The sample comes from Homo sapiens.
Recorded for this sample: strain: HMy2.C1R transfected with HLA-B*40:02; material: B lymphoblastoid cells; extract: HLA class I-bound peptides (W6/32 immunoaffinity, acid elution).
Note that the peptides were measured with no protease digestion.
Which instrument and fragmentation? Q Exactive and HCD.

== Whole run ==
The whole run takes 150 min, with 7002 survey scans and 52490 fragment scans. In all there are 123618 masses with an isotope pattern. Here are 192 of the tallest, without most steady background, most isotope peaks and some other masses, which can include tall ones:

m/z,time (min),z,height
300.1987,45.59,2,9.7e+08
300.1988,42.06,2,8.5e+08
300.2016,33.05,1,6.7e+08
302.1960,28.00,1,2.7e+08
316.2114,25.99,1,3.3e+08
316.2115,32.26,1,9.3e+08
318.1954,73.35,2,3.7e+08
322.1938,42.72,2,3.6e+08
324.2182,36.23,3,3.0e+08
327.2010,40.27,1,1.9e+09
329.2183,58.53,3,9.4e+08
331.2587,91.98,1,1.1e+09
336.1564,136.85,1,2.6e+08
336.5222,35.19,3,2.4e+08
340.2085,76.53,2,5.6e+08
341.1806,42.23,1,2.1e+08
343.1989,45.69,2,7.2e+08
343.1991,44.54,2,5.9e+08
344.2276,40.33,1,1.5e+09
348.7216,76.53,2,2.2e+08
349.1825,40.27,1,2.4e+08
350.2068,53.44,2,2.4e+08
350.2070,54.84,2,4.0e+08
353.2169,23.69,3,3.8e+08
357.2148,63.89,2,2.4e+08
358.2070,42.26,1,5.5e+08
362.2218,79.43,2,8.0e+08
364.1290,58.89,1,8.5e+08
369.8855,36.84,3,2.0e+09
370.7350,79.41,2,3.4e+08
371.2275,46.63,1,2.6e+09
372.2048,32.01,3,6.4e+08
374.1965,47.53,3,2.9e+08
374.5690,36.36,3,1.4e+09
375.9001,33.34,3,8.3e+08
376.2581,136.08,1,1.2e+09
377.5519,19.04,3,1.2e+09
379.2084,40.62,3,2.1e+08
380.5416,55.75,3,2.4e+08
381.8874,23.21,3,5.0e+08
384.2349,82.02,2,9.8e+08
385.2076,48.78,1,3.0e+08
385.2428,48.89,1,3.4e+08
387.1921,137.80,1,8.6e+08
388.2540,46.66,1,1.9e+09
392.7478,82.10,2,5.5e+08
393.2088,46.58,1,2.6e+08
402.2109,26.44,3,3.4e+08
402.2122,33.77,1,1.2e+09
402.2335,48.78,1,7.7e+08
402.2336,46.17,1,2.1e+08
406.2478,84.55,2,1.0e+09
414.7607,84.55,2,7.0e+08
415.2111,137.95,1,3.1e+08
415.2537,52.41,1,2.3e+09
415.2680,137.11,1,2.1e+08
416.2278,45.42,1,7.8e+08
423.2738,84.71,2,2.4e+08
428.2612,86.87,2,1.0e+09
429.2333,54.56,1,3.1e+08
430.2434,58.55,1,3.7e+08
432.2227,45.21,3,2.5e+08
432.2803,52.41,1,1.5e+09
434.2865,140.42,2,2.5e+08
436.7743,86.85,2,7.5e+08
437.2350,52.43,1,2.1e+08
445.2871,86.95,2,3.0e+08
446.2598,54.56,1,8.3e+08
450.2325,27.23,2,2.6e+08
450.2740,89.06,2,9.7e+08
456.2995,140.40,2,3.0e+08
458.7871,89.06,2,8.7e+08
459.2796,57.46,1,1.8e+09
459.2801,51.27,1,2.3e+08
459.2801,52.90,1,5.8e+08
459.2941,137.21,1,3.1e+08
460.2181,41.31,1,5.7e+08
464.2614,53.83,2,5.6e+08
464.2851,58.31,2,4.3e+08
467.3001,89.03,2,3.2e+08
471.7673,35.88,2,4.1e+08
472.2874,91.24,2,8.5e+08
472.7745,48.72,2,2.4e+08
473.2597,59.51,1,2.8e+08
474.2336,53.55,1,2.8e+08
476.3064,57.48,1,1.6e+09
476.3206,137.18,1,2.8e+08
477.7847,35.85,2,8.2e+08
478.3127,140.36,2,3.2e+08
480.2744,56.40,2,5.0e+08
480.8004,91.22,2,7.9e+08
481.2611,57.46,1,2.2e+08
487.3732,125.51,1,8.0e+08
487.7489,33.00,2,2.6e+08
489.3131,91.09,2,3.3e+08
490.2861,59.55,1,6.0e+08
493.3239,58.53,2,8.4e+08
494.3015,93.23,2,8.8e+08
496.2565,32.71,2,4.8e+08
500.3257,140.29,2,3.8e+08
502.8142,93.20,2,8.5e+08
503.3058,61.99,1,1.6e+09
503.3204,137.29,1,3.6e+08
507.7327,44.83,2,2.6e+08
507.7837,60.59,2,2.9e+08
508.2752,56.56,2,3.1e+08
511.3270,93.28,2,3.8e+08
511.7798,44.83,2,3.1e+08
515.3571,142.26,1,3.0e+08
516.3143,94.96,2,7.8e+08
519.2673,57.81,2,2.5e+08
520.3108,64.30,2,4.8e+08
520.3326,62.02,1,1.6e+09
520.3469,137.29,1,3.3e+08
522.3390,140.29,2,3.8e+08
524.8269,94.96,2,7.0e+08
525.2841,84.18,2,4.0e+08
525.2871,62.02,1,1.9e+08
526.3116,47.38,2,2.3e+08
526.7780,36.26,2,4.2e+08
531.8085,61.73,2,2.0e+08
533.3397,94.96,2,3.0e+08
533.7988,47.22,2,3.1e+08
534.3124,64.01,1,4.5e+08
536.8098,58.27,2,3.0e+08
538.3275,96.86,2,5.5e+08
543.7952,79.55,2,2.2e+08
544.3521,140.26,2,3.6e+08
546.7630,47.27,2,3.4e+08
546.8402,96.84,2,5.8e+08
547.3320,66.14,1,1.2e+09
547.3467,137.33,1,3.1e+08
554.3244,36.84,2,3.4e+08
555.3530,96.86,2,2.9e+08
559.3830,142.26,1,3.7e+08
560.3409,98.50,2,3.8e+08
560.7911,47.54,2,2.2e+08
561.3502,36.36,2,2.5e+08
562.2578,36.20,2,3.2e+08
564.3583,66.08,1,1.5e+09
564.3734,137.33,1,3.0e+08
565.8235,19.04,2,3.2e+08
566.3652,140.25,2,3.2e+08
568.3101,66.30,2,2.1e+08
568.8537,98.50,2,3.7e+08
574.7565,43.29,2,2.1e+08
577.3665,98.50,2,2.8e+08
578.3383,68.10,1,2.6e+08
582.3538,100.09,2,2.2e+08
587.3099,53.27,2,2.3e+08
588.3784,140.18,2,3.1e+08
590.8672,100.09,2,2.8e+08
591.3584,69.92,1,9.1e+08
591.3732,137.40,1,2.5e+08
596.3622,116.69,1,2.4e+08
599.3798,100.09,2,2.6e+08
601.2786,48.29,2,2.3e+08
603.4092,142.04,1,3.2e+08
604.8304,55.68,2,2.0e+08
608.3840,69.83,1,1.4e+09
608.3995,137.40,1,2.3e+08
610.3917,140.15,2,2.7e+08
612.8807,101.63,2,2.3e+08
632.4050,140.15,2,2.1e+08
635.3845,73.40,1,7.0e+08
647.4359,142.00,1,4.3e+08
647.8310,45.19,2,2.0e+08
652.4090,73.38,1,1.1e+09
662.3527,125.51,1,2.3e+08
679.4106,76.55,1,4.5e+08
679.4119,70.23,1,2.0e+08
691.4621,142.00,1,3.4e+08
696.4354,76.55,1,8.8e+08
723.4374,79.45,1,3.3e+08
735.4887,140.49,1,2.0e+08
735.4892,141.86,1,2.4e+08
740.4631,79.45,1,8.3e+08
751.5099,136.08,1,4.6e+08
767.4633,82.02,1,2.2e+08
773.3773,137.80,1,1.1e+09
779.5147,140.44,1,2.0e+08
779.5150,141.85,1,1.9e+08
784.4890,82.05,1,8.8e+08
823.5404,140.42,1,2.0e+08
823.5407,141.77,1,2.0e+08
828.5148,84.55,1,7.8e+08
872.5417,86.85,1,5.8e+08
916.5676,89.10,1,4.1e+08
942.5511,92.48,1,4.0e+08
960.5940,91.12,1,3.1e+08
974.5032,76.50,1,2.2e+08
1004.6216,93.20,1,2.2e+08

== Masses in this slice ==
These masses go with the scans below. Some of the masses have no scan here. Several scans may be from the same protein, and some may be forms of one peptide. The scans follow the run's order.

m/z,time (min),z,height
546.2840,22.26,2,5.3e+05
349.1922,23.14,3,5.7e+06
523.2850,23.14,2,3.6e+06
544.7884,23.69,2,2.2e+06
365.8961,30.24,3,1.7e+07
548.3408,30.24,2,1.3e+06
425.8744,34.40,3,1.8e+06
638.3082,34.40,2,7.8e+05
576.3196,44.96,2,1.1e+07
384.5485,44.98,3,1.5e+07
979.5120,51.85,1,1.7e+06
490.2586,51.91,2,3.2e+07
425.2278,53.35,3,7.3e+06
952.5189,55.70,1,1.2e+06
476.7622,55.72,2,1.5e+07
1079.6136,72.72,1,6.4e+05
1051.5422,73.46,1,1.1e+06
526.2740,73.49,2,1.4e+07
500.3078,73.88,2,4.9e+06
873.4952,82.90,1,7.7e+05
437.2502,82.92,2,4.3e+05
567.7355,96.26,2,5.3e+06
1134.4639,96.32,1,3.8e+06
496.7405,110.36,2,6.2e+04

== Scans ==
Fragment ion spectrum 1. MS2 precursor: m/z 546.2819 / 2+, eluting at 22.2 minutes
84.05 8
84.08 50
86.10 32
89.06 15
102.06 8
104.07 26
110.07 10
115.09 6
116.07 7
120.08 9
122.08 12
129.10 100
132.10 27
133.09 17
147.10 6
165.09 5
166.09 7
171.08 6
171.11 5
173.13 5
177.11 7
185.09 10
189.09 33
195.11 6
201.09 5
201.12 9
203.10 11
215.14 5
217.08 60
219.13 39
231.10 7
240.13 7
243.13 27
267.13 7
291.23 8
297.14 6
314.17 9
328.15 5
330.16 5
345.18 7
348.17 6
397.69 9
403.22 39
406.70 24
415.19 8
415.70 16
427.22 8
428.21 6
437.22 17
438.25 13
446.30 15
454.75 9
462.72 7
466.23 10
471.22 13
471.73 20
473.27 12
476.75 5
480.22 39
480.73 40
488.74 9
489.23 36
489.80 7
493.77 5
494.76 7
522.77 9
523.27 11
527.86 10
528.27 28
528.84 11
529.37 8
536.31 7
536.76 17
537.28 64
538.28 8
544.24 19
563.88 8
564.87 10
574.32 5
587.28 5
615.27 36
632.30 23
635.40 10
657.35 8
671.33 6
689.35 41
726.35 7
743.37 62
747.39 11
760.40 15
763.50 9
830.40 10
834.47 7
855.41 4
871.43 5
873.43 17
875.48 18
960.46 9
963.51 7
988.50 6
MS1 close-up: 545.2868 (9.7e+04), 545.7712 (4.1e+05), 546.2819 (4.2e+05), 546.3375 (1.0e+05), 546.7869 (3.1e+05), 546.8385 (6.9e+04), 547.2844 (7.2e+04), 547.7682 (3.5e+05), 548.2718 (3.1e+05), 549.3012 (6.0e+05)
Candidate sequences:
#1 SEKKTDPSSL: 99%
Source protein: Nuclear pore complex protein Nup50 (NUP50, Q9UKX7)
Fragment assignments: 132.10 -> y1 | 219.13 -> y2 | 403.22 -> y4 | 747.39 -> y7 | 875.48 -> y8 | 438.25 -> y8^2 | 217.08 -> b2 | 345.18 -> b3 | 473.27 -> b4 | 574.32 -> b5 | 689.35 -> b6 | 873.43 -> b8 | 437.22 -> b8^2 | 960.46 -> b9 | 480.73 -> b9^2 | 201.12 -> y2-H2O | 328.15 -> b3-NH3 | 671.33 -> b6-H2O | 428.21 -> b8-H2O^2 | 471.73 -> b9-H2O^2 | 189.09 -> a2 | 537.28 -> precursor-H2O^2 | 84.05 -> imm(E-H2O) | 84.08 -> imm(K-NH3) | 86.10 -> imm(L/I) | 102.06 -> imm(E)

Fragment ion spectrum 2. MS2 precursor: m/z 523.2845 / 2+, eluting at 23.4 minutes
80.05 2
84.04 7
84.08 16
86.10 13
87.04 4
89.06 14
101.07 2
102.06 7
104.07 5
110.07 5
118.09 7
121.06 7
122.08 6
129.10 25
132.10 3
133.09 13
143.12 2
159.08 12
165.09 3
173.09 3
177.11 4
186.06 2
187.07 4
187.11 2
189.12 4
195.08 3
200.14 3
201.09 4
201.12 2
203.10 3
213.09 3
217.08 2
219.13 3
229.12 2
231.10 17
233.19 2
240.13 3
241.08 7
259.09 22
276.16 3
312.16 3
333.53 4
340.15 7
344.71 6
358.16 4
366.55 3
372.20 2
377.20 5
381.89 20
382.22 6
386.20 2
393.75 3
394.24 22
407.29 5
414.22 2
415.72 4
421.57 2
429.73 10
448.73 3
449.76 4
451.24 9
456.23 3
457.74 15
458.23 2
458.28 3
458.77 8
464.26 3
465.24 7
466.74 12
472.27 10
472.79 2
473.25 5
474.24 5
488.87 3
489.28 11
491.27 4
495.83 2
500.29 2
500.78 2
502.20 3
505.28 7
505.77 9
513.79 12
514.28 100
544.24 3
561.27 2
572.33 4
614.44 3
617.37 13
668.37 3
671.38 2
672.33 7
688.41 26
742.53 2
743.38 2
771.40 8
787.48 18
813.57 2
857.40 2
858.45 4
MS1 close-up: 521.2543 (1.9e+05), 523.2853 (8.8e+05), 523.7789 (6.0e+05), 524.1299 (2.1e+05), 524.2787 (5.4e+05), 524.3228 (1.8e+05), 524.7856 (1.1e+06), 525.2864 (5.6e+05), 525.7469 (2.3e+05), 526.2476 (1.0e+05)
Candidate sequences:
#1 EEVAKRNSL: 99%
Source protein: Cytochrome b5 type B (CYB5B, O43169)
Fragment assignments: 132.10 -> y1 | 219.13 -> y2 | 489.28 -> y4 | 617.37 -> y5 | 688.41 -> y6 | 344.71 -> y6^2 | 787.48 -> y7 | 394.24 -> y7^2 | 458.77 -> y8^2 | 259.09 -> b2 | 358.16 -> b3 | 414.22 -> b7^2 | 457.74 -> b8^2 | 201.12 -> y2-H2O | 671.38 -> y6-NH3 | 449.76 -> y8-H2O^2 | 241.08 -> b2-H2O | 340.15 -> b3-H2O | 448.73 -> b8-H2O^2 | 102.06 -> a1 | 231.10 -> a2 | 514.28 -> precursor-H2O^2 | 200.14 -> int. AK | 229.12 -> int. EV | 84.04 -> imm(E-H2O) | 84.08 -> imm(K-NH3) | 86.10 -> imm(L/I)
Another precursor seems to contribute: REEEKVSAV [z=2] - 118.09 -> y1 | 189.12 -> y2 | 276.16 -> y3 | 544.24 -> b4 | 672.33 -> b5 | 771.40 -> b6

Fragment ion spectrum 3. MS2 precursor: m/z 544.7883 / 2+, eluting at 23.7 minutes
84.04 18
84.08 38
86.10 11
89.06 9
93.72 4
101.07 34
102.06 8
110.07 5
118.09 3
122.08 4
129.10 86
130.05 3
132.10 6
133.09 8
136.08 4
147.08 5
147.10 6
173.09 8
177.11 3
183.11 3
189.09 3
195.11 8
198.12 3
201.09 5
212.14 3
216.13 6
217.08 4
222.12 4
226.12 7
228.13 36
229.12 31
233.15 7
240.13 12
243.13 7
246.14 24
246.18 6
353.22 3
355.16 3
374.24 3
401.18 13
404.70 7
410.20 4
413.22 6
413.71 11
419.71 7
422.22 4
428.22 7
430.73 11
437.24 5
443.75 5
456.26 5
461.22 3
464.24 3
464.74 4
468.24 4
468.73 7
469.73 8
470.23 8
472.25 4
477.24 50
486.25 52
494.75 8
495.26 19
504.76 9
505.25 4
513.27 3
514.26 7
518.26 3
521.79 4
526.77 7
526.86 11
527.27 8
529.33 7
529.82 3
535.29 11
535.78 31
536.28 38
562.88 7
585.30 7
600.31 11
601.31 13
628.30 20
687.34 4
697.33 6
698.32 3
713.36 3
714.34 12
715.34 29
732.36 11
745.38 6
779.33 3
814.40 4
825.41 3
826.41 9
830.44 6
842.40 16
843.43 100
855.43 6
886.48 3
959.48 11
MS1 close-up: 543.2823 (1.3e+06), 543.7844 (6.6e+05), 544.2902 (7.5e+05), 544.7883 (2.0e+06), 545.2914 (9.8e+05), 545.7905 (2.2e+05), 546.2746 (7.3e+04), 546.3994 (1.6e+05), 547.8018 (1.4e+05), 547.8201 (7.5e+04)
Candidate sequences:
#1 REDINSKQV: 99%
Source protein: Oxidation resistance protein 1 (OXR1, Q8N573)
Fragment assignments: 118.09 -> y1 | 246.14 -> y2 | 374.24 -> y3 | 401.18 -> b3 | 514.26 -> b4 | 628.30 -> b5 | 715.34 -> b6 | 843.43 -> b7 | 422.22 -> b7^2 | 486.25 -> b8^2 | 228.13 -> y2-H2O | 229.12 -> y2-NH3 | 697.33 -> b6-H2O | 826.41 -> b7-NH3 | 413.22 -> b7-H2O^2 | 413.71 -> b7-NH3^2 | 477.24 -> b8-H2O^2 | 600.31 -> a5 | 687.34 -> a6 | 535.78 -> precursor-H2O^2 | 536.28 -> precursor-NH3^2 | 84.04 -> imm(E-H2O) | 84.08 -> imm(K-NH3) | 86.10 -> imm(L/I) | 101.07 -> imm(Q) | 102.06 -> imm(E)

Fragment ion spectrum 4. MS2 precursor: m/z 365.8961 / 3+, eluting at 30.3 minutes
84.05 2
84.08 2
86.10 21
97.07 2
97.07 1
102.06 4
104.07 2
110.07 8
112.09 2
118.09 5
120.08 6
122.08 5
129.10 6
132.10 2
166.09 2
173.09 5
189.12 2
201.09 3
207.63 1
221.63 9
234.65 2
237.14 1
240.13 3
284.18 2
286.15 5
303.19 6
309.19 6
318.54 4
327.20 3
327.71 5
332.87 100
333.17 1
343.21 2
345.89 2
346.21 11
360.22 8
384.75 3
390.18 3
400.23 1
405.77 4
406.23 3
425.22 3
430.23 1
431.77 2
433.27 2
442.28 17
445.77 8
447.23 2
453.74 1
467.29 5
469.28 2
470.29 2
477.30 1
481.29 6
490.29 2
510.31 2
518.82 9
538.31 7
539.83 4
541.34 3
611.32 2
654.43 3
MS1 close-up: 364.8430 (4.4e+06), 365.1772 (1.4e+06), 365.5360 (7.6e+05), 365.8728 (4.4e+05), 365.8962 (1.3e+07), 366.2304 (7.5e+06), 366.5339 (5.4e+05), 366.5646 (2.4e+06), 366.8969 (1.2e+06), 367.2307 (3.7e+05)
Candidate sequences:
#1 RERIVPRAV: 99%
Source protein: Nucleosome assembly protein 1-like 4 (NAP1L4, Q99733)
Fragment assignments: 118.09 -> y1 | 189.12 -> y2 | 442.28 -> y4 | 541.34 -> y5 | 654.43 -> y6 | 405.77 -> y7^2 | 470.29 -> y8^2 | 286.15 -> b2 | 221.63 -> b3^2 | 327.71 -> b5^2 | 425.22 -> b3-NH3 | 538.31 -> b4-NH3 | 445.77 -> b7-NH3^2 | 481.29 -> b8-NH3^2 | 360.22 -> precursor-NH3^3 | 84.05 -> imm(E-H2O) | 86.10 -> imm(L/I) | 102.06 -> imm(E) | 112.09 -> imm(R-NH3)

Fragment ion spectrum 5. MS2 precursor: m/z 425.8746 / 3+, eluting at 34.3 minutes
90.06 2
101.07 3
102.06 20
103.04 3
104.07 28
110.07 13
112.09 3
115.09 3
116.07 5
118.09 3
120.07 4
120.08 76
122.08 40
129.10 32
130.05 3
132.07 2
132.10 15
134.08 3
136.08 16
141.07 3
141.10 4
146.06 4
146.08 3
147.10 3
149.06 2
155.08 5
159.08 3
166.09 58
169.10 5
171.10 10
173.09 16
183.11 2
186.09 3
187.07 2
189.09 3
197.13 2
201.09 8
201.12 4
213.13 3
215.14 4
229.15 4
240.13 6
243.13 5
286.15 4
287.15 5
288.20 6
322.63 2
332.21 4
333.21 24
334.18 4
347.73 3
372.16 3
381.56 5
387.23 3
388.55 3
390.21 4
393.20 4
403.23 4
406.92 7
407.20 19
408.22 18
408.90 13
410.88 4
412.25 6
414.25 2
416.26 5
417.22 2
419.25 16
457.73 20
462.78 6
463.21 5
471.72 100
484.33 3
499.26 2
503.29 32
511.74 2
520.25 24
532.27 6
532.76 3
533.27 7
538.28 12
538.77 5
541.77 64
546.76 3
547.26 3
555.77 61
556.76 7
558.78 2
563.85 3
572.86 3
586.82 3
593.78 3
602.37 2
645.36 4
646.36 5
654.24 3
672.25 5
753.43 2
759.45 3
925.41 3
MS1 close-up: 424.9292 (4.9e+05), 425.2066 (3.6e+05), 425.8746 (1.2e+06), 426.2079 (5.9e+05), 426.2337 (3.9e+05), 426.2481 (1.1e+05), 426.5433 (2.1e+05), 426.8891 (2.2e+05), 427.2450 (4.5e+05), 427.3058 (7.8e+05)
Candidate sequences:
#1 RERGEGQEPAF: 99%
Source protein: E3 ubiquitin-protein ligase BRE1A (RNF20, Q5VTR2)
Fragment assignments: 166.09 -> y1 | 334.18 -> y3 | 463.21 -> y4 | 286.15 -> b2 | 407.20 -> b7^2 | 471.72 -> b8^2 | 520.25 -> b9^2 | 555.77 -> b10^2 | 925.41 -> b8-NH3 | 511.74 -> b9-NH3^2 | 546.76 -> b10-H2O^2 | 547.26 -> b10-NH3^2 | 101.07 -> imm(Q) | 102.06 -> imm(E) | 112.09 -> imm(R-NH3) | 120.08 -> imm(F)

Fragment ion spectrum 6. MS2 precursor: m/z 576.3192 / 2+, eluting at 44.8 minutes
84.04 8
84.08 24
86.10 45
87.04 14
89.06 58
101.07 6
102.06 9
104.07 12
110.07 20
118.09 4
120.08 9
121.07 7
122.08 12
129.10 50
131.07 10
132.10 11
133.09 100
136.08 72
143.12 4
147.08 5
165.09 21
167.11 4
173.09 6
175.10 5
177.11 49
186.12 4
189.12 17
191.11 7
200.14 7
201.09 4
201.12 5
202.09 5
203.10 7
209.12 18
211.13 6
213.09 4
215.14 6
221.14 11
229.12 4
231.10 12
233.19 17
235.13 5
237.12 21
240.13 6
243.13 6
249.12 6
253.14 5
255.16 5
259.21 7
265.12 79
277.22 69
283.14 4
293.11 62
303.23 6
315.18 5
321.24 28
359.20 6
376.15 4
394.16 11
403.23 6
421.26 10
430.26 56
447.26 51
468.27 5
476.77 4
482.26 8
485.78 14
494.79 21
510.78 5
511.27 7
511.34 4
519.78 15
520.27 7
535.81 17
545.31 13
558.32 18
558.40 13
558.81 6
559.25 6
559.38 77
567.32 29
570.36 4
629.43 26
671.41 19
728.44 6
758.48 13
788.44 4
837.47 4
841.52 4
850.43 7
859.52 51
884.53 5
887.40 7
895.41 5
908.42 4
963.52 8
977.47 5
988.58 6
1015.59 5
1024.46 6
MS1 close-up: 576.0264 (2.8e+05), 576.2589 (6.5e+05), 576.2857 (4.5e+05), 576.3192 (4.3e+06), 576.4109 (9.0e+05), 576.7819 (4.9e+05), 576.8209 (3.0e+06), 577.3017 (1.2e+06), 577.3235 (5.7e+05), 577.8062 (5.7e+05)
Candidate sequences:
#1 YETEAKKIGL: 99%
Source protein: RNA-binding protein 25 (RBM25, P49756)
Fragment assignments: 132.10 -> y1 | 189.12 -> y2 | 558.40 -> y5 | 629.43 -> y6 | 758.48 -> y7 | 859.52 -> y8 | 430.26 -> y8^2 | 494.79 -> y9^2 | 293.11 -> b2 | 394.16 -> b3 | 850.43 -> b7 | 963.52 -> b8 | 482.26 -> b8^2 | 841.52 -> y8-H2O | 421.26 -> y8-H2O^2 | 485.78 -> y9-H2O^2 | 376.15 -> b3-H2O | 265.12 -> a2 | 567.32 -> precursor-H2O^2 | 84.04 -> imm(E-H2O) | 84.08 -> imm(K-NH3) | 86.10 -> imm(L/I) | 102.06 -> imm(E) | 136.08 -> imm(Y)

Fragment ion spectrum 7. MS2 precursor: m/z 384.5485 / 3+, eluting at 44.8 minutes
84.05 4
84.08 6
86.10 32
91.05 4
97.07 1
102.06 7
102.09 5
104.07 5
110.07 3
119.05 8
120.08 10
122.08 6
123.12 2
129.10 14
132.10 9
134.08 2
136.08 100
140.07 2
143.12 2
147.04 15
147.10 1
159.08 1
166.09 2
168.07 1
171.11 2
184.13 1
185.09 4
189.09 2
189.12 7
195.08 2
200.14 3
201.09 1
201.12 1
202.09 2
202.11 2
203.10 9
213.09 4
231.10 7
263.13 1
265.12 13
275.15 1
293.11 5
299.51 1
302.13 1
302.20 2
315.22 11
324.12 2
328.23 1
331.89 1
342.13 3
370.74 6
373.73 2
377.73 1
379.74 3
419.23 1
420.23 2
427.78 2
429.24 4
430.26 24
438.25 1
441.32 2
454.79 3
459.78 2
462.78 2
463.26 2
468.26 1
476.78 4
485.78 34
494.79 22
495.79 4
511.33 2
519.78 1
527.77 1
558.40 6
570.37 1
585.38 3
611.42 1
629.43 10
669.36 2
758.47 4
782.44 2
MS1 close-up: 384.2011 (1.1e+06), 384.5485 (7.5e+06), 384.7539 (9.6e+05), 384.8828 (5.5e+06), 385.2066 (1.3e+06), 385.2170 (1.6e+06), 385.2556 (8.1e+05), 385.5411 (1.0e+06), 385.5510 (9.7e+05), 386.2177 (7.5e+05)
The same neutral mass as scan 6, in a different charge state and at about the same time. Recurring here: scan 6's b2, y1, y2, y5, y6, y7, y8^2 and y9^2.
Candidate sequences:
#1 YETEAKKIGL: 99%
Source protein: RNA-binding protein 25 (RBM25, P49756)
Fragment assignments: 132.10 -> y1 | 189.12 -> y2 | 558.40 -> y5 | 629.43 -> y6 | 315.22 -> y6^2 | 758.47 -> y7 | 379.74 -> y7^2 | 430.26 -> y8^2 | 494.79 -> y9^2 | 293.11 -> b2 | 171.11 -> y2-H2O | 370.74 -> y7-H2O^2 | 485.78 -> y9-H2O^2 | 265.12 -> a2 | 200.14 -> int. AK | 201.09 -> int. EA | 203.10 -> int. ET-CO | 213.09 -> int. ET-H2O | 231.10 -> int. ET | 302.13 -> int. TEA | 328.23 -> int. AKK | 441.32 -> int. AKKI | 84.05 -> imm(E-H2O) | 84.08 -> imm(K-NH3) | 86.10 -> imm(L/I) | 102.06 -> imm(E) | 136.08 -> imm(Y)

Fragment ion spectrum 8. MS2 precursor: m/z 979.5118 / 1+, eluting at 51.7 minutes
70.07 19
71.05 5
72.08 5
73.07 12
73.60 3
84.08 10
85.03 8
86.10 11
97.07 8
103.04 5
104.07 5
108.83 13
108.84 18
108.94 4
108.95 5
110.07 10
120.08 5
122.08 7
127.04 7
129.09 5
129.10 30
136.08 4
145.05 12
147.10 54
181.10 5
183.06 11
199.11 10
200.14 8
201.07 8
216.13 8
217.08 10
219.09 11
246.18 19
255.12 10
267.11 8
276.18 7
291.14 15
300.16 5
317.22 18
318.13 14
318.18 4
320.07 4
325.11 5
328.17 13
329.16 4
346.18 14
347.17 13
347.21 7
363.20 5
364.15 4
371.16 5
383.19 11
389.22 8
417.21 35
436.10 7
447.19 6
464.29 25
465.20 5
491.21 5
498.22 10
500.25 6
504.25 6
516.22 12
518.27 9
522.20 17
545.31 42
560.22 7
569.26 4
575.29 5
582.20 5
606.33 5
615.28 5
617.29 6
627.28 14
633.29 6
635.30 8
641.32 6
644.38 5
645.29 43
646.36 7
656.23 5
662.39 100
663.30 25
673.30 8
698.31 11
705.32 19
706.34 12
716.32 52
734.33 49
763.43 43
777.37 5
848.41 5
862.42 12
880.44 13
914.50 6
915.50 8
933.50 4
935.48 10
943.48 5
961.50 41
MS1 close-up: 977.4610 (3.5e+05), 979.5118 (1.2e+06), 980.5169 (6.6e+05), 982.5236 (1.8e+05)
Candidate sequences:
#1 SETPTFAKV: 99%
Source protein: DNA replication factor Cdt1 (CDT1, Q9H211)
Fragment assignments: 246.18 -> y2 | 317.22 -> y3 | 464.29 -> y4 | 662.39 -> y6 | 763.43 -> y7 | 217.08 -> b2 | 318.13 -> b3 | 516.22 -> b5 | 663.30 -> b6 | 734.33 -> b7 | 862.42 -> b8 | 644.38 -> y6-H2O | 498.22 -> b5-H2O | 645.29 -> b6-H2O | 716.32 -> b7-H2O | 635.30 -> a6 | 706.34 -> a7 | 961.50 -> precursor-H2O | 300.16 -> int. TPT | 328.17 -> int. PTF-H2O | 346.18 -> int. PTF | 347.21 -> int. FAK | 417.21 -> int. PTFA | 545.31 -> int. PTFAK | 70.07 -> imm(P) | 72.08 -> imm(V) | 84.08 -> imm(K-NH3) | 120.08 -> imm(F)

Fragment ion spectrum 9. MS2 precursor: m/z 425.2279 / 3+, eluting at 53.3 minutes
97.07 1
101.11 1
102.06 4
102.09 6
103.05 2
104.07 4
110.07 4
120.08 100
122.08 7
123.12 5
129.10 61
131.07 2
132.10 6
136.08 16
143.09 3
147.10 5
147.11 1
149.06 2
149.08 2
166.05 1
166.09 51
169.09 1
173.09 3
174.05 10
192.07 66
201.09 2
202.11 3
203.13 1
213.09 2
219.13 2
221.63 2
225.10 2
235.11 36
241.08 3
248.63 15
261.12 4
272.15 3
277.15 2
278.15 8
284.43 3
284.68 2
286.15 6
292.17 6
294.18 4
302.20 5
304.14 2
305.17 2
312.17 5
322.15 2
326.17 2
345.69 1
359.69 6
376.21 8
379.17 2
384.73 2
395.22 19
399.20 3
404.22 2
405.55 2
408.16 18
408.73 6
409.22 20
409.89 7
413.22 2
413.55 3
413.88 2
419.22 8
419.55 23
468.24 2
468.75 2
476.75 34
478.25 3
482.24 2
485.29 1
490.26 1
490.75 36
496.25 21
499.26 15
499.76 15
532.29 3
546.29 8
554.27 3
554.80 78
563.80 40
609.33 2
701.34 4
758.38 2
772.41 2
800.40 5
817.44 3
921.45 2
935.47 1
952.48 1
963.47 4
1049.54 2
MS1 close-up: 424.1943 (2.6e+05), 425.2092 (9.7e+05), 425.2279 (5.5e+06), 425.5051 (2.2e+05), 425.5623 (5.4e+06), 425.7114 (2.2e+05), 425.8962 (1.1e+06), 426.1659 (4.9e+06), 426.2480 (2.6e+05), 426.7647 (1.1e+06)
Candidate sequences:
#1 REREFVYKF: 99%
Source protein: Ferry endosomal RAB5 effector complex subunit 3 (FERRY3, Q9NQ89)
Fragment assignments: 166.09 -> y1 | 294.18 -> y2 | 286.15 -> b2 | 221.63 -> b3^2 | 359.69 -> b5^2 | 409.22 -> b6^2 | 490.75 -> b7^2 | 554.80 -> b8^2 | 277.15 -> y2-NH3 | 554.27 -> b4-NH3 | 701.34 -> b5-NH3 | 800.40 -> b6-NH3 | 963.47 -> b7-NH3 | 546.29 -> b8-NH3^2 | 419.22 -> precursor-H2O^3 | 419.55 -> precursor-NH3^3 | 292.17 -> int. YK | 532.29 -> int. REFV | 101.11 -> imm(K) | 102.06 -> imm(E) | 120.08 -> imm(F) | 136.08 -> imm(Y)

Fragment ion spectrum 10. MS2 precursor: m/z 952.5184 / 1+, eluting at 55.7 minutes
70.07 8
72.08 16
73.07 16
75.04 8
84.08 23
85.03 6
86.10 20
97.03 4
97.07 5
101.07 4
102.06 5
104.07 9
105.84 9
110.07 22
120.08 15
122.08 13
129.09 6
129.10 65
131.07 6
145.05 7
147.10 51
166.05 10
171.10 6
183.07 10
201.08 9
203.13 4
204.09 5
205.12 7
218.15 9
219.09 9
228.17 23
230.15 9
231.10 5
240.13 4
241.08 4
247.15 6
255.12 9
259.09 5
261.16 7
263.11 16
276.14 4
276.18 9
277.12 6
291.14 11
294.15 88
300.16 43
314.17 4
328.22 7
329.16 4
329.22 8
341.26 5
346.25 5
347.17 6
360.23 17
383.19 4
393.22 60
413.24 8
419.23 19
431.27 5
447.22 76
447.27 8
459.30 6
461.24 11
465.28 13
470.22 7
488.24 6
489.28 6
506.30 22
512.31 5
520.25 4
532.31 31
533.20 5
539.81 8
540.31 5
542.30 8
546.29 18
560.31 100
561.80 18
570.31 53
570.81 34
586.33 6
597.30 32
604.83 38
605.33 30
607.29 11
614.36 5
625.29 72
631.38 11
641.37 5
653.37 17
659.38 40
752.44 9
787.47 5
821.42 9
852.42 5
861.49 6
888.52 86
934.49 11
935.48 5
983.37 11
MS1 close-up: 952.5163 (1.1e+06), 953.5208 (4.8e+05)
Candidate sequences:
#1 AEVFIVKM(ox): 99%
Source protein: RNA-binding protein 25 (RBM25, P49756)
Fragment assignments: 166.05 -> y1 | 294.15 -> y2 | 393.22 -> y3 | 506.30 -> y4 | 653.37 -> y5 | 752.44 -> y6 | 300.16 -> b3 | 447.22 -> b4 | 560.31 -> b5 | 659.38 -> b6 | 787.47 -> b7 | 230.15 -> y2-CH4SO | 276.14 -> y2-H2O | 329.22 -> y3-CH4SO | 489.28 -> y4-NH3 | 542.30 -> b5-H2O | 641.37 -> b6-H2O | 419.23 -> a4 | 532.31 -> a5 | 631.38 -> a6 | 888.52 -> precursor-CH4SO | 341.26 -> int. IVK | 360.23 -> int. VFI | 459.30 -> int. VFIV | 72.08 -> imm(V) | 84.08 -> imm(K-NH3) | 86.10 -> imm(L/I) | 102.06 -> imm(E) | 120.08 -> imm(F)

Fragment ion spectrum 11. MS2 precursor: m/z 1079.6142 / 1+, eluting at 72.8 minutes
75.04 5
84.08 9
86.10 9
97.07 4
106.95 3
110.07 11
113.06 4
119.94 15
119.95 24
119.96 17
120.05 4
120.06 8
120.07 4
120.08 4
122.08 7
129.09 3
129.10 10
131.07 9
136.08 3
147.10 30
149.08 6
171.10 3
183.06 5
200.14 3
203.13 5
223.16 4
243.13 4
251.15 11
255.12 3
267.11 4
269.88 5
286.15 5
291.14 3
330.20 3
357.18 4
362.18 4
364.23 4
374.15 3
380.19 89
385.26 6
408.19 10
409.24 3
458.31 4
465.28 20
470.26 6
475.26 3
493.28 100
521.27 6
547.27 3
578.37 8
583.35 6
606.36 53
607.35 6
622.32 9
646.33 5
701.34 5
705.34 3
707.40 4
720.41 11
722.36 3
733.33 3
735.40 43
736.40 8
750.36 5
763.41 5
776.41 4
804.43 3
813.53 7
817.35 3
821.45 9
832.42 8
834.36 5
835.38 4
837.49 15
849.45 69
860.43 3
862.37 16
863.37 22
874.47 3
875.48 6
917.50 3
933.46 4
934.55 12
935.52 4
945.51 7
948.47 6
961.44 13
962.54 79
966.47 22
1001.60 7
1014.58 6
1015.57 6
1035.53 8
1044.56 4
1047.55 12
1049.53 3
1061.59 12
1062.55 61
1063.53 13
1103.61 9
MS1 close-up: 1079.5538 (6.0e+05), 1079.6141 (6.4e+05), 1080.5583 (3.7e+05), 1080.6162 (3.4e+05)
Candidate sequences:
#1 IEHIIENIV: 99%
Source protein: Ribosomal L1 domain-containing protein 1 (RSL1D1, O76021)
Fragment assignments: 837.49 -> y7 | 243.13 -> b2 | 380.19 -> b3 | 493.28 -> b4 | 606.36 -> b5 | 735.40 -> b6 | 849.45 -> b7 | 475.26 -> b4-H2O | 832.42 -> b7-NH3 | 465.28 -> a4 | 578.37 -> a5 | 707.40 -> a6 | 821.45 -> a7 | 223.16 -> int. HI-CO | 251.15 -> int. HI | 267.11 -> int. EH | 357.18 -> int. IEN | 364.23 -> int. HII | 470.26 -> int. IIEN | 86.10 -> imm(L/I) | 110.07 -> imm(H)

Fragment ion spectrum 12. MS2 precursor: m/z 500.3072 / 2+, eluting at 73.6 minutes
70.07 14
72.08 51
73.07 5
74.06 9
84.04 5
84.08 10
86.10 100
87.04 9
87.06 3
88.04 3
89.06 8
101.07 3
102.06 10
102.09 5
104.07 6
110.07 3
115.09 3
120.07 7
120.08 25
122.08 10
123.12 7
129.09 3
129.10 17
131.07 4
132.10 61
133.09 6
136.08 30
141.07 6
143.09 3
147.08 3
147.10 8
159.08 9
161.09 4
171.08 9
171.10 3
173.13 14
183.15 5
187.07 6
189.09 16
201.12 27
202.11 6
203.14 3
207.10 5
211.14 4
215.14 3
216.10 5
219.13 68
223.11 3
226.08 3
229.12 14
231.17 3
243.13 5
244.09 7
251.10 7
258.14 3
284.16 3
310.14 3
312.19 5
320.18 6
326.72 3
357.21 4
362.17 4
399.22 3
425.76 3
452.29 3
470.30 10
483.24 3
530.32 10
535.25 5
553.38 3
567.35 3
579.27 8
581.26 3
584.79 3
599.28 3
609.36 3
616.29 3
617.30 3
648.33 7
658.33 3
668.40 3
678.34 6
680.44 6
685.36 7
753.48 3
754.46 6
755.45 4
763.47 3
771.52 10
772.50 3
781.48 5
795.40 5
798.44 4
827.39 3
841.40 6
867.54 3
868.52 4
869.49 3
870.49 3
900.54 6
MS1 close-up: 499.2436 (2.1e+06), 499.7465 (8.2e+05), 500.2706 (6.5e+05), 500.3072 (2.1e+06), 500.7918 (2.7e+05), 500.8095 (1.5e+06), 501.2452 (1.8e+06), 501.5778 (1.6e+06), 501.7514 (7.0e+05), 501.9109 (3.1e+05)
Candidate sequences:
#1 VEKLPITSL: 99%
Source protein: Phosphatidylinositol-3,5-bisphosphate 3-phosphatase MTMR8 (MTMR8, Q96EF0)
Fragment assignments: 132.10 -> y1 | 219.13 -> y2 | 320.18 -> y3 | 530.32 -> y5 | 900.54 -> y8 | 229.12 -> b2 | 357.21 -> b3 | 470.30 -> b4 | 567.35 -> b5 | 680.44 -> b6 | 781.48 -> b7 | 868.52 -> b8 | 753.48 -> y7-H2O | 452.29 -> b4-H2O | 763.47 -> b7-H2O | 425.76 -> b8-H2O^2 | 201.12 -> a2 | 161.09 -> int. TS-CO | 171.08 -> int. TS-H2O | 183.15 -> int. LP-CO | 189.09 -> int. TS | 211.14 -> int. LP | 215.14 -> int. IT | 258.14 -> int. EK | 312.19 -> int. PIT | 399.22 -> int. PITS | 70.07 -> imm(P) | 72.08 -> imm(V) | 74.06 -> imm(T) | 84.04 -> imm(E-H2O) | 84.08 -> imm(K-NH3) | 86.10 -> imm(L/I) | 102.06 -> imm(E)

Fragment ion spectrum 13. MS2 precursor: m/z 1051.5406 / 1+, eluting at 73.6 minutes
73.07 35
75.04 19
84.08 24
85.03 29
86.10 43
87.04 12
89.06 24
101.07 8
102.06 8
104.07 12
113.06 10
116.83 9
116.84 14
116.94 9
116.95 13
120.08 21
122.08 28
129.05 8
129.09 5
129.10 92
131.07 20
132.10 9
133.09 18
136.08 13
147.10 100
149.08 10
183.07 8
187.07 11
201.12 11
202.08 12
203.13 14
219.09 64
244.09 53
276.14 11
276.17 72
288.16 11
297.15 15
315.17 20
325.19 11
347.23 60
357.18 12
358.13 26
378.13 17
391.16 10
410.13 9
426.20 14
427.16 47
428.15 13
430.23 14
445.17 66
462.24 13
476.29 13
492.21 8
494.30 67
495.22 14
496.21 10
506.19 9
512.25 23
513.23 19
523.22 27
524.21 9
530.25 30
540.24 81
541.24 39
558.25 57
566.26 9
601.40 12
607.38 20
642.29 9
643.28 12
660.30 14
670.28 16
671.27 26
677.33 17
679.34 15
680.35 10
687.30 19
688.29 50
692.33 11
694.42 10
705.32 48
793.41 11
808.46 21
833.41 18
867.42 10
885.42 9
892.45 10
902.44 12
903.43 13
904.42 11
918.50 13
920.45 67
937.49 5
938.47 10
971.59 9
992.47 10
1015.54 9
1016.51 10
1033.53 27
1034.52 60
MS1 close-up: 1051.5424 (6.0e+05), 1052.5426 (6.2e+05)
Candidate sequences:
#1 NENSLFKSL: 99%
Source protein: Clathrin heavy chain 1 (CLTC, Q00610)
Fragment assignments: 132.10 -> y1 | 347.23 -> y3 | 494.30 -> y4 | 607.38 -> y5 | 694.42 -> y6 | 808.46 -> y7 | 937.49 -> y8 | 244.09 -> b2 | 358.13 -> b3 | 445.17 -> b4 | 558.25 -> b5 | 705.32 -> b6 | 833.41 -> b7 | 920.45 -> b8 | 201.12 -> y2-H2O | 476.29 -> y4-H2O | 427.16 -> b4-H2O | 540.24 -> b5-H2O | 687.30 -> b6-H2O | 688.29 -> b6-NH3 | 902.44 -> b8-H2O | 530.25 -> a5 | 677.33 -> a6 | 892.45 -> a8 | 1033.53 -> precursor-H2O | 1034.52 -> precursor-NH3 | 202.08 -> int. NS | 276.17 -> int. FK | 297.15 -> int. NSL-H2O | 315.17 -> int. NSL | 462.24 -> int. NSLF | 84.08 -> imm(K-NH3) | 86.10 -> imm(L/I) | 102.06 -> imm(E) | 120.08 -> imm(F)

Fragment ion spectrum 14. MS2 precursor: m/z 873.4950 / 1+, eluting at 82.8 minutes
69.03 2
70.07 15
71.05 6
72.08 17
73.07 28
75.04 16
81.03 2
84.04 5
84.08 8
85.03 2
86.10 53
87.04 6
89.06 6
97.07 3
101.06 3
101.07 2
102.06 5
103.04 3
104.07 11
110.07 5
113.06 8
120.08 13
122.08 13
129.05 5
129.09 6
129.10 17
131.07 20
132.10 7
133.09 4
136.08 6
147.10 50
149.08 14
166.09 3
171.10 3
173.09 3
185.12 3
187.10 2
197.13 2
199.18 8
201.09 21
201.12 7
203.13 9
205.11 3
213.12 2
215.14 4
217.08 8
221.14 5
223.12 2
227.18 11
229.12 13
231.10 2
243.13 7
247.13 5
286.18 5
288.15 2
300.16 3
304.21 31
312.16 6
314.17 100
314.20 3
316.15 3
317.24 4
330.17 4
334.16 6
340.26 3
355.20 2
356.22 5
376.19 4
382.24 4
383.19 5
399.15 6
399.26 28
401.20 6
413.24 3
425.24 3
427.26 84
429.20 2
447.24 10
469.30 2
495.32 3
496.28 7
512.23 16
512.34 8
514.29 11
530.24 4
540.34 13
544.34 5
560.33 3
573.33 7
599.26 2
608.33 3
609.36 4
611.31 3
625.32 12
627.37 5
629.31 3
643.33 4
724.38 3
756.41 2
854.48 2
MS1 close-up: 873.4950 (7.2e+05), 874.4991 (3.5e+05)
Candidate sequences:
#1 AELIISEV: 85%
#2 none of these: 15%
Fragment assignments: 247.13 -> y2 | 334.16 -> y3 | 447.24 -> y4 | 560.33 -> y5 | 201.09 -> b2 | 314.17 -> b3 | 427.26 -> b4 | 540.34 -> b5 | 627.37 -> b6 | 756.41 -> b7 | 229.12 -> y2-H2O | 316.15 -> y3-H2O | 609.36 -> b6-H2O | 173.09 -> a2 | 286.18 -> a3 | 399.26 -> a4 | 512.34 -> a5 | 312.16 -> int. ISE-H2O | 330.17 -> int. ISE | 340.26 -> int. LII | 356.22 -> int. ELI | 469.30 -> int. ELII | 72.08 -> imm(V) | 84.04 -> imm(E-H2O) | 86.10 -> imm(L/I) | 102.06 -> imm(E)

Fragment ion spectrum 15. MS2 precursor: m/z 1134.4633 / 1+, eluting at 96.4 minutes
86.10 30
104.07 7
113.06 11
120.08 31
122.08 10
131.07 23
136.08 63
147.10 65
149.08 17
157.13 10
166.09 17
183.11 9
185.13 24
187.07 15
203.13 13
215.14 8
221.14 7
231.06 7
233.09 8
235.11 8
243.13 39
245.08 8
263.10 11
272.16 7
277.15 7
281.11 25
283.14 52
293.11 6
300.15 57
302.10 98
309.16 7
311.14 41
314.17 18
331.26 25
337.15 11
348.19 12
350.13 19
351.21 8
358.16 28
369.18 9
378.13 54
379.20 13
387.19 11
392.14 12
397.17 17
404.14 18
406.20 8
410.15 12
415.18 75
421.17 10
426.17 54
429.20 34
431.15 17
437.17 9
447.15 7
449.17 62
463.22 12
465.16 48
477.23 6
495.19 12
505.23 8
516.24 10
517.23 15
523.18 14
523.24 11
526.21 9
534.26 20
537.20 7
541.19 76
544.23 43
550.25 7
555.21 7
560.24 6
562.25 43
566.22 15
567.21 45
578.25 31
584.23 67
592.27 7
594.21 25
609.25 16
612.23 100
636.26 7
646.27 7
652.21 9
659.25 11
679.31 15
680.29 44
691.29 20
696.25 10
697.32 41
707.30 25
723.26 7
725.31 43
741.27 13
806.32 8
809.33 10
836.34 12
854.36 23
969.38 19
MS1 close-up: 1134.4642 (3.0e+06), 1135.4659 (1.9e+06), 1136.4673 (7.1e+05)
Candidate sequences:
#1 YFDDALEDF: 95%
Source protein: Tetratricopeptide repeat protein 32 (TTC32, Q5I0X7)
Fragment assignments: 166.09 -> y1 | 281.11 -> y2 | 410.15 -> y3 | 523.24 -> y4 | 311.14 -> b2 | 426.17 -> b3 | 541.19 -> b4 | 612.23 -> b5 | 725.31 -> b6 | 854.36 -> b7 | 969.38 -> b8 | 263.10 -> y2-H2O | 392.14 -> y3-H2O | 505.23 -> y4-H2O | 691.29 -> y6-H2O | 806.32 -> y7-H2O | 523.18 -> b4-H2O | 707.30 -> b6-H2O | 836.34 -> b7-H2O | 283.14 -> a2 | 584.23 -> a5 | 697.32 -> a6 | 300.15 -> int. DAL | 302.10 -> int. DDA | 314.17 -> int. ALE | 358.16 -> int. LED | 378.13 -> int. FDD | 415.18 -> int. DDAL | 429.20 -> int. DALE | 449.17 -> int. FDDA | 86.10 -> imm(L/I) | 120.08 -> imm(F) | 136.08 -> imm(Y)

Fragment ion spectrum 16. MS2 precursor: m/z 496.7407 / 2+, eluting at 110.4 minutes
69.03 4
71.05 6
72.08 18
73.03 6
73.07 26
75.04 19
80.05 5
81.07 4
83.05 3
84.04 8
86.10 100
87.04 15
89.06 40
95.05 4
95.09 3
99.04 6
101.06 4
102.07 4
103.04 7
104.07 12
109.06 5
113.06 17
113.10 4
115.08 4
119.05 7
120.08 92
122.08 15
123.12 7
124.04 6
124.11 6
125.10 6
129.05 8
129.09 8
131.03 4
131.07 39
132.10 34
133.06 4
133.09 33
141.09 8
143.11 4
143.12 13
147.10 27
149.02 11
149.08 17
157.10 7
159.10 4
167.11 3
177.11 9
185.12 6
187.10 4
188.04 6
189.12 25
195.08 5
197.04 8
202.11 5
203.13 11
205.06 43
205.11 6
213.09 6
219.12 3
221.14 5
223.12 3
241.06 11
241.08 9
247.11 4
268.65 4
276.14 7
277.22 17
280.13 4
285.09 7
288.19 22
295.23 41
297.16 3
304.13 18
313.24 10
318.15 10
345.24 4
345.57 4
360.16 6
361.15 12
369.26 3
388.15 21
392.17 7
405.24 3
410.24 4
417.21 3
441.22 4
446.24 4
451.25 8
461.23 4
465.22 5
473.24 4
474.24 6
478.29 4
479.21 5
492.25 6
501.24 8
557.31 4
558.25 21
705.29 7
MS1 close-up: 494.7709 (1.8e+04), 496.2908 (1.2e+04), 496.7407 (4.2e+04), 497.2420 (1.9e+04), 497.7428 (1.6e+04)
Candidate sequences:
#1 (pyro)-QEFLGM(ox)VGL: 99%
Source protein: Solute carrier family 35 member F2 (SLC35F2, Q8IXU6)
Fragment assignments: 132.10 -> y1 | 189.12 -> y2 | 288.19 -> y3 | 492.25 -> y5 | 241.08 -> b2 | 388.15 -> b3 | 501.24 -> b4 | 558.25 -> b5 | 705.29 -> b6 | 84.04 -> a1 | 213.09 -> a2 | 360.16 -> a3 | 473.24 -> a4 | 304.13 -> int. GM(ox)V | 318.15 -> int. LGM(ox) | 361.15 -> int. GM(ox)VG | 465.22 -> int. FLGM(ox) | 72.08 -> imm(V) | 86.10 -> imm(L/I) | 120.08 -> imm(F)

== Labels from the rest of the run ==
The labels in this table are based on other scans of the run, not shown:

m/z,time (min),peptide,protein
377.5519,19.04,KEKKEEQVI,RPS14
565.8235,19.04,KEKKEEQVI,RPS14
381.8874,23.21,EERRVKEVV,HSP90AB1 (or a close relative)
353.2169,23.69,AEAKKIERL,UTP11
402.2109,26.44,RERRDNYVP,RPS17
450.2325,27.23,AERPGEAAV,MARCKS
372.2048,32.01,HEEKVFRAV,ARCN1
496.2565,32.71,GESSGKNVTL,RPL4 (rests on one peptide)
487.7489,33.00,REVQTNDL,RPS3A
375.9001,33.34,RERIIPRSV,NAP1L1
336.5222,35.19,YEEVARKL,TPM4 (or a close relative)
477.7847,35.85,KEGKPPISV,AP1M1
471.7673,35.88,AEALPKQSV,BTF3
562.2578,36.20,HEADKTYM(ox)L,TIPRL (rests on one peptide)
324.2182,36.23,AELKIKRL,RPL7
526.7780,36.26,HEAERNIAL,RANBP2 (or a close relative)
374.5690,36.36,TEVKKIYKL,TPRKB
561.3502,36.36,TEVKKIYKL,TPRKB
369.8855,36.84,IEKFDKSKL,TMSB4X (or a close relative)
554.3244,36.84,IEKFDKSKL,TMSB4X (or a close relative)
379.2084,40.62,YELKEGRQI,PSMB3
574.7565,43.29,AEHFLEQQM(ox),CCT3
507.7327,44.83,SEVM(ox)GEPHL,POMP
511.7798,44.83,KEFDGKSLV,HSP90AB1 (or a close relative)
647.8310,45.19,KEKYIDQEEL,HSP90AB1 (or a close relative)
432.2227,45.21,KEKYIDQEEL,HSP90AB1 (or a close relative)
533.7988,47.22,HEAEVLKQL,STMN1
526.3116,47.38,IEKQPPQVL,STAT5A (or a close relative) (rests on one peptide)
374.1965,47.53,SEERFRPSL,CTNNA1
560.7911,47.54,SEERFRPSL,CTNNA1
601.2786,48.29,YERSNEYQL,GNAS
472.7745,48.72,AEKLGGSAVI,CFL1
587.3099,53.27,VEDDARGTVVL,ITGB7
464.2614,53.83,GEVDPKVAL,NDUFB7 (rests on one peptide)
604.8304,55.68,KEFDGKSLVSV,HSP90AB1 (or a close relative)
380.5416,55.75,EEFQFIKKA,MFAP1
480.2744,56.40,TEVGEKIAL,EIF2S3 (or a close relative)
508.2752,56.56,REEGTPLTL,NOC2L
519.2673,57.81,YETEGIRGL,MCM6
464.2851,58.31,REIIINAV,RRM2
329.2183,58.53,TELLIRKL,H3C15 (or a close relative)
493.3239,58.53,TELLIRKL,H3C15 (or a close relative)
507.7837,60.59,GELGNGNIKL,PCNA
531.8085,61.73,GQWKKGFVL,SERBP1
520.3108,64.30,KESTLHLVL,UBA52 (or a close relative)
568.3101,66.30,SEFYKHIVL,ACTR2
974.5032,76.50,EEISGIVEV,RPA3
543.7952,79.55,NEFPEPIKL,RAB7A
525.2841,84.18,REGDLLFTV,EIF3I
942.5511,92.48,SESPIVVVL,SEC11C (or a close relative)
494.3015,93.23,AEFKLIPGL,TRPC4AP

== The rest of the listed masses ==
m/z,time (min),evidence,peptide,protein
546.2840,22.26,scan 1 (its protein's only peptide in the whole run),SEKKTDPSSL,NUP50 (rests on one peptide)
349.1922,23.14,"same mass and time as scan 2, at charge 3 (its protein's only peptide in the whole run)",EEVAKRNSL,CYB5B (rests on one peptide)
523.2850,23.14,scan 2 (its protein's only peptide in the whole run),EEVAKRNSL,CYB5B (rests on one peptide)
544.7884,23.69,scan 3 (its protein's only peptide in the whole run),REDINSKQV,OXR1 (rests on one peptide)
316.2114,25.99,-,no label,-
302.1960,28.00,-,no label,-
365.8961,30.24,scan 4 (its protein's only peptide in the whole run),RERIVPRAV,NAP1L4 (rests on one peptide)
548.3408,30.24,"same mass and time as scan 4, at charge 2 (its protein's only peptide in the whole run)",RERIVPRAV,NAP1L4 (rests on one peptide)
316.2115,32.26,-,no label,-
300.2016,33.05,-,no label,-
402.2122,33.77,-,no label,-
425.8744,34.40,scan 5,RERGEGQEPAF,RNF20
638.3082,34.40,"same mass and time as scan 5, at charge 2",RERGEGQEPAF,RNF20
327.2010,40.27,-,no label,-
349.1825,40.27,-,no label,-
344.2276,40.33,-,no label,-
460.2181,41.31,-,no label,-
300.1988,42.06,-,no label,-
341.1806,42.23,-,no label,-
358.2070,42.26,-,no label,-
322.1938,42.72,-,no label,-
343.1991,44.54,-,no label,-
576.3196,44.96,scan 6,YETEAKKIGL,RBM25
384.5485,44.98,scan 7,YETEAKKIGL,RBM25
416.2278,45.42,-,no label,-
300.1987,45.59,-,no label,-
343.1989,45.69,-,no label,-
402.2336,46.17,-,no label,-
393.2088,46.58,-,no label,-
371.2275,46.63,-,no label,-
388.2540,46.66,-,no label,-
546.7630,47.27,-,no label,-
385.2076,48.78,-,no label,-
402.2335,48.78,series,"likely a PEG-type polymer or detergent, one of a series 44.026 Da apart in neutral mass",-
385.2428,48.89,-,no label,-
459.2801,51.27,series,"likely a PEG-type polymer or detergent, one of a series 44.026 Da apart in neutral mass",-
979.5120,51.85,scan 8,SETPTFAKV,CDT1
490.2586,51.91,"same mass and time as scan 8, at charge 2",SETPTFAKV,CDT1
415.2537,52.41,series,"likely a PEG-type polymer or detergent, one of a series 44.026 Da apart in neutral mass",-
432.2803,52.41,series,"likely a PEG-type polymer or detergent, one of a series 44.026 Da apart in neutral mass",-
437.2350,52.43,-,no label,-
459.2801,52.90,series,"likely a PEG-type polymer or detergent, one of a series 44.026 Da apart in neutral mass",-
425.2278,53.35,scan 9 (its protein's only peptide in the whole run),REREFVYKF,FERRY3 (rests on one peptide)
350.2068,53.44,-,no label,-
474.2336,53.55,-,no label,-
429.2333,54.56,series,"likely a PEG-type polymer or detergent, one of a series 44.026 Da apart in neutral mass",-
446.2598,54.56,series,"likely a PEG-type polymer or detergent, one of a series 44.026 Da apart in neutral mass",-
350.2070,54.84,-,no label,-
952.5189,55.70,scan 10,AEVFIVKM(ox),RBM25
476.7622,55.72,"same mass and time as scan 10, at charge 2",AEVFIVKM(ox),RBM25
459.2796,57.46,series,"likely a PEG-type polymer or detergent, one of a series 44.026 Da apart in neutral mass",-
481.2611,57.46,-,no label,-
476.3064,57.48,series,"likely a PEG-type polymer or detergent, one of a series 44.026 Da apart in neutral mass",-
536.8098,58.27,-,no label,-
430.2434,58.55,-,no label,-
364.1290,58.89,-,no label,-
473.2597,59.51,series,"likely a PEG-type polymer or detergent, one of a series 44.026 Da apart in neutral mass",-
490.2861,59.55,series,"likely a PEG-type polymer or detergent, one of a series 44.026 Da apart in neutral mass",-
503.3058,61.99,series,"likely a PEG-type polymer or detergent, one of a series 44.026 Da apart in neutral mass",-
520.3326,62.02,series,"likely a PEG-type polymer or detergent, one of a series 44.026 Da apart in neutral mass",-
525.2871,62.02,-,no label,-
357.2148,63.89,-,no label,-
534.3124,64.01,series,"likely a PEG-type polymer or detergent, one of a series 44.026 Da apart in neutral mass",-
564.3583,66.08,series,"likely a PEG-type polymer or detergent, one of a series 44.026 Da apart in neutral mass",-
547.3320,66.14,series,"likely a PEG-type polymer or detergent, one of a series 44.026 Da apart in neutral mass",-
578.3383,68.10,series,"likely a PEG-type polymer or detergent, one of a series 44.026 Da apart in neutral mass",-
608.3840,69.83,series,"likely a PEG-type polymer or detergent, one of a series 44.026 Da apart in neutral mass",-
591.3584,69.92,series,"likely a PEG-type polymer or detergent, one of a series 44.026 Da apart in neutral mass",-
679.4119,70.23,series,"likely a PEG-type polymer or detergent, one of a series 44.026 Da apart in neutral mass",-
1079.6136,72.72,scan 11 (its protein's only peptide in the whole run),IEHIIENIV,RSL1D1 (rests on one peptide)
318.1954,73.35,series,"likely a PEG-type polymer or detergent, one of a series 44.026 Da apart in neutral mass",-
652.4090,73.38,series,"likely a PEG-type polymer or detergent, one of a series 44.026 Da apart in neutral mass",-
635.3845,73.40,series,"likely a PEG-type polymer or detergent, one of a series 44.026 Da apart in neutral mass",-
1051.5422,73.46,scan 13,NENSLFKSL,CLTC
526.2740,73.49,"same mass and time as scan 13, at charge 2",NENSLFKSL,CLTC
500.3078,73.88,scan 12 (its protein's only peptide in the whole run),VEKLPITSL,MTMR8 (rests on one peptide)
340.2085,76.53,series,"likely a PEG-type polymer or detergent, one of a series 44.026 Da apart in neutral mass",-
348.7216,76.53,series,"likely a PEG-type polymer or detergent, one of a series 44.026 Da apart in neutral mass",-
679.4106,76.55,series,"likely a PEG-type polymer or detergent, one of a series 44.026 Da apart in neutral mass",-
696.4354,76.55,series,"likely a PEG-type polymer or detergent, one of a series 44.026 Da apart in neutral mass",-
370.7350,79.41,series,"likely a PEG-type polymer or detergent, one of a series 44.026 Da apart in neutral mass",-
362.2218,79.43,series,"likely a PEG-type polymer or detergent, one of a series 44.026 Da apart in neutral mass",-
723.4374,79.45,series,"likely a PEG-type polymer or detergent, one of a series 44.026 Da apart in neutral mass",-
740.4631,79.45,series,"likely a PEG-type polymer or detergent, one of a series 44.026 Da apart in neutral mass",-
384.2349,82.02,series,"likely a PEG-type polymer or detergent, one of a series 44.026 Da apart in neutral mass",-
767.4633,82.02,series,"likely a PEG-type polymer or detergent, one of a series 44.026 Da apart in neutral mass",-
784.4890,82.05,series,"likely a PEG-type polymer or detergent, one of a series 44.026 Da apart in neutral mass",-
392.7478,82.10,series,"likely a PEG-type polymer or detergent, one of a series 44.026 Da apart in neutral mass",-
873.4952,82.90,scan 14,AELIISEV,-
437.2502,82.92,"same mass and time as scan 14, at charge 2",AELIISEV,-
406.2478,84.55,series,"likely a PEG-type polymer or detergent, one of a series 44.026 Da apart in neutral mass",-
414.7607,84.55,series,"likely a PEG-type polymer or detergent, one of a series 44.026 Da apart in neutral mass",-
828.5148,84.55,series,"likely a PEG-type polymer or detergent, one of a series 44.026 Da apart in neutral mass",-
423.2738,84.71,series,"likely a PEG-type polymer or detergent, one of a series 44.026 Da apart in neutral mass",-
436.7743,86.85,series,"likely a PEG-type polymer or detergent, one of a series 44.026 Da apart in neutral mass",-
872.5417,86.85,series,"likely a PEG-type polymer or detergent, one of a series 44.026 Da apart in neutral mass",-
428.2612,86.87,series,"likely a PEG-type polymer or detergent, one of a series 44.026 Da apart in neutral mass",-
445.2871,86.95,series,"likely a PEG-type polymer or detergent, one of a series 44.026 Da apart in neutral mass",-
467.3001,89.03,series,"likely a PEG-type polymer or detergent, one of a series 44.026 Da apart in neutral mass",-
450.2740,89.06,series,"likely a PEG-type polymer or detergent, one of a series 44.026 Da apart in neutral mass",-
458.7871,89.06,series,"likely a PEG-type polymer or detergent, one of a series 44.026 Da apart in neutral mass",-
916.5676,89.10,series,"likely a PEG-type polymer or detergent, one of a series 44.026 Da apart in neutral mass",-
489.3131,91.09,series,"likely a PEG-type polymer or detergent, one of a series 44.026 Da apart in neutral mass",-
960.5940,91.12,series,"likely a PEG-type polymer or detergent, one of a series 44.026 Da apart in neutral mass",-
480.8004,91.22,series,"likely a PEG-type polymer or detergent, one of a series 44.026 Da apart in neutral mass",-
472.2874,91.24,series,"likely a PEG-type polymer or detergent, one of a series 44.026 Da apart in neutral mass",-
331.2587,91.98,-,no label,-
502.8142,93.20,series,"likely a PEG-type polymer or detergent, one of a series 44.026 Da apart in neutral mass",-
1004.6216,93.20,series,"likely a PEG-type polymer or detergent, one of a series 44.026 Da apart in neutral mass",-
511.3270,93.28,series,"likely a PEG-type polymer or detergent, one of a series 44.026 Da apart in neutral mass",-
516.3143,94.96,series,"likely a PEG-type polymer or detergent, one of a series 44.026 Da apart in neutral mass",-
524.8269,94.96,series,"likely a PEG-type polymer or detergent, one of a series 44.026 Da apart in neutral mass",-
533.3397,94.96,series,"likely a PEG-type polymer or detergent, one of a series 44.026 Da apart in neutral mass",-
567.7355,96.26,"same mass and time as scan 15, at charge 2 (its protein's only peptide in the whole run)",YFDDALEDF,TTC32 (rests on one peptide)
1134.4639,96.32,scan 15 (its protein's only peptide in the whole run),YFDDALEDF,TTC32 (rests on one peptide)
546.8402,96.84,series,"likely a PEG-type polymer or detergent, one of a series 44.026 Da apart in neutral mass",-
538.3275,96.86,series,"likely a PEG-type polymer or detergent, one of a series 44.026 Da apart in neutral mass",-
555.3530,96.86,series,"likely a PEG-type polymer or detergent, one of a series 44.026 Da apart in neutral mass",-
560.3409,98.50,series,"likely a PEG-type polymer or detergent, one of a series 44.026 Da apart in neutral mass",-
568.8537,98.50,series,"likely a PEG-type polymer or detergent, one of a series 44.026 Da apart in neutral mass",-
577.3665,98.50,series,"likely a PEG-type polymer or detergent, one of a series 44.026 Da apart in neutral mass",-
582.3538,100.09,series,"likely a PEG-type polymer or detergent, one of a series 44.026 Da apart in neutral mass",-
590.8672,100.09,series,"likely a PEG-type polymer or detergent, one of a series 44.026 Da apart in neutral mass",-
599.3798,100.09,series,"likely a PEG-type polymer or detergent, one of a series 44.026 Da apart in neutral mass",-
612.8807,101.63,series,"likely a PEG-type polymer or detergent, one of a series 44.026 Da apart in neutral mass",-
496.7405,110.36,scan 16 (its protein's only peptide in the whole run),(pyro)-QEFLGM(ox)VGL,SLC35F2 (rests on one peptide)
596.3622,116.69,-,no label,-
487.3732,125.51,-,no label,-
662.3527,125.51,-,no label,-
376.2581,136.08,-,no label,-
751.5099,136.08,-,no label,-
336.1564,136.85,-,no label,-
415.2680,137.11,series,"likely a PEG-type polymer or detergent, one of a series 44.026 Da apart in neutral mass",-
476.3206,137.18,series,"likely a PEG-type polymer or detergent, one of a series 44.026 Da apart in neutral mass",-
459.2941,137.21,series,"likely a PEG-type polymer or detergent, one of a series 44.026 Da apart in neutral mass",-
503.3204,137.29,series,"likely a PEG-type polymer or detergent, one of a series 44.026 Da apart in neutral mass",-
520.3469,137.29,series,"likely a PEG-type polymer or detergent, one of a series 44.026 Da apart in neutral mass",-
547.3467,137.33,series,"likely a PEG-type polymer or detergent, one of a series 44.026 Da apart in neutral mass",-
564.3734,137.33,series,"likely a PEG-type polymer or detergent, one of a series 44.026 Da apart in neutral mass",-
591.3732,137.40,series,"likely a PEG-type polymer or detergent, one of a series 44.026 Da apart in neutral mass",-
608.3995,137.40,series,"likely a PEG-type polymer or detergent, one of a series 44.026 Da apart in neutral mass",-
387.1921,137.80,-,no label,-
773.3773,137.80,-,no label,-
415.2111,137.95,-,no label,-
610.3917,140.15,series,"likely a PEG-type polymer or detergent, one of a series 44.026 Da apart in neutral mass",-
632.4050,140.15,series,"likely a PEG-type polymer or detergent, one of a series 44.026 Da apart in neutral mass",-
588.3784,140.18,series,"likely a PEG-type polymer or detergent, one of a series 44.026 Da apart in neutral mass",-
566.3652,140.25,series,"likely a PEG-type polymer or detergent, one of a series 44.026 Da apart in neutral mass",-
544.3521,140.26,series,"likely a PEG-type polymer or detergent, one of a series 44.026 Da apart in neutral mass",-
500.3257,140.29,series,"likely a PEG-type polymer or detergent, one of a series 44.026 Da apart in neutral mass",-
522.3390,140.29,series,"likely a PEG-type polymer or detergent, one of a series 44.026 Da apart in neutral mass",-
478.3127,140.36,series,"likely a PEG-type polymer or detergent, one of a series 44.026 Da apart in neutral mass",-
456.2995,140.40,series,"likely a PEG-type polymer or detergent, one of a series 44.026 Da apart in neutral mass",-
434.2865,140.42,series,"likely a PEG-type polymer or detergent, one of a series 44.026 Da apart in neutral mass",-
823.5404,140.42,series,"likely a PEG-type polymer or detergent, one of a series 44.026 Da apart in neutral mass",-
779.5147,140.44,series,"likely a PEG-type polymer or detergent, one of a series 44.026 Da apart in neutral mass",-
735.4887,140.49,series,"likely a PEG-type polymer or detergent, one of a series 44.026 Da apart in neutral mass",-
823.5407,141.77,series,"likely a PEG-type polymer or detergent, one of a series 44.026 Da apart in neutral mass",-
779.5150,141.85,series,"likely a PEG-type polymer or detergent, one of a series 44.026 Da apart in neutral mass",-
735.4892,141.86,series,"likely a PEG-type polymer or detergent, one of a series 44.026 Da apart in neutral mass",-
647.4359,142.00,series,"likely a PEG-type polymer or detergent, one of a series 44.026 Da apart in neutral mass",-
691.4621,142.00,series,"likely a PEG-type polymer or detergent, one of a series 44.026 Da apart in neutral mass",-
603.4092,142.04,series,"likely a PEG-type polymer or detergent, one of a series 44.026 Da apart in neutral mass",-
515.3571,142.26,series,"likely a PEG-type polymer or detergent, one of a series 44.026 Da apart in neutral mass",-
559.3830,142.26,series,"likely a PEG-type polymer or detergent, one of a series 44.026 Da apart in neutral mass",-

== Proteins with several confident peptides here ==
- Scans 6, 7 and 10: 2 peptides of RNA-binding protein 25 (RBM25, P49756). These scans cover residues 819-826 and 832-841 of its 843 residues.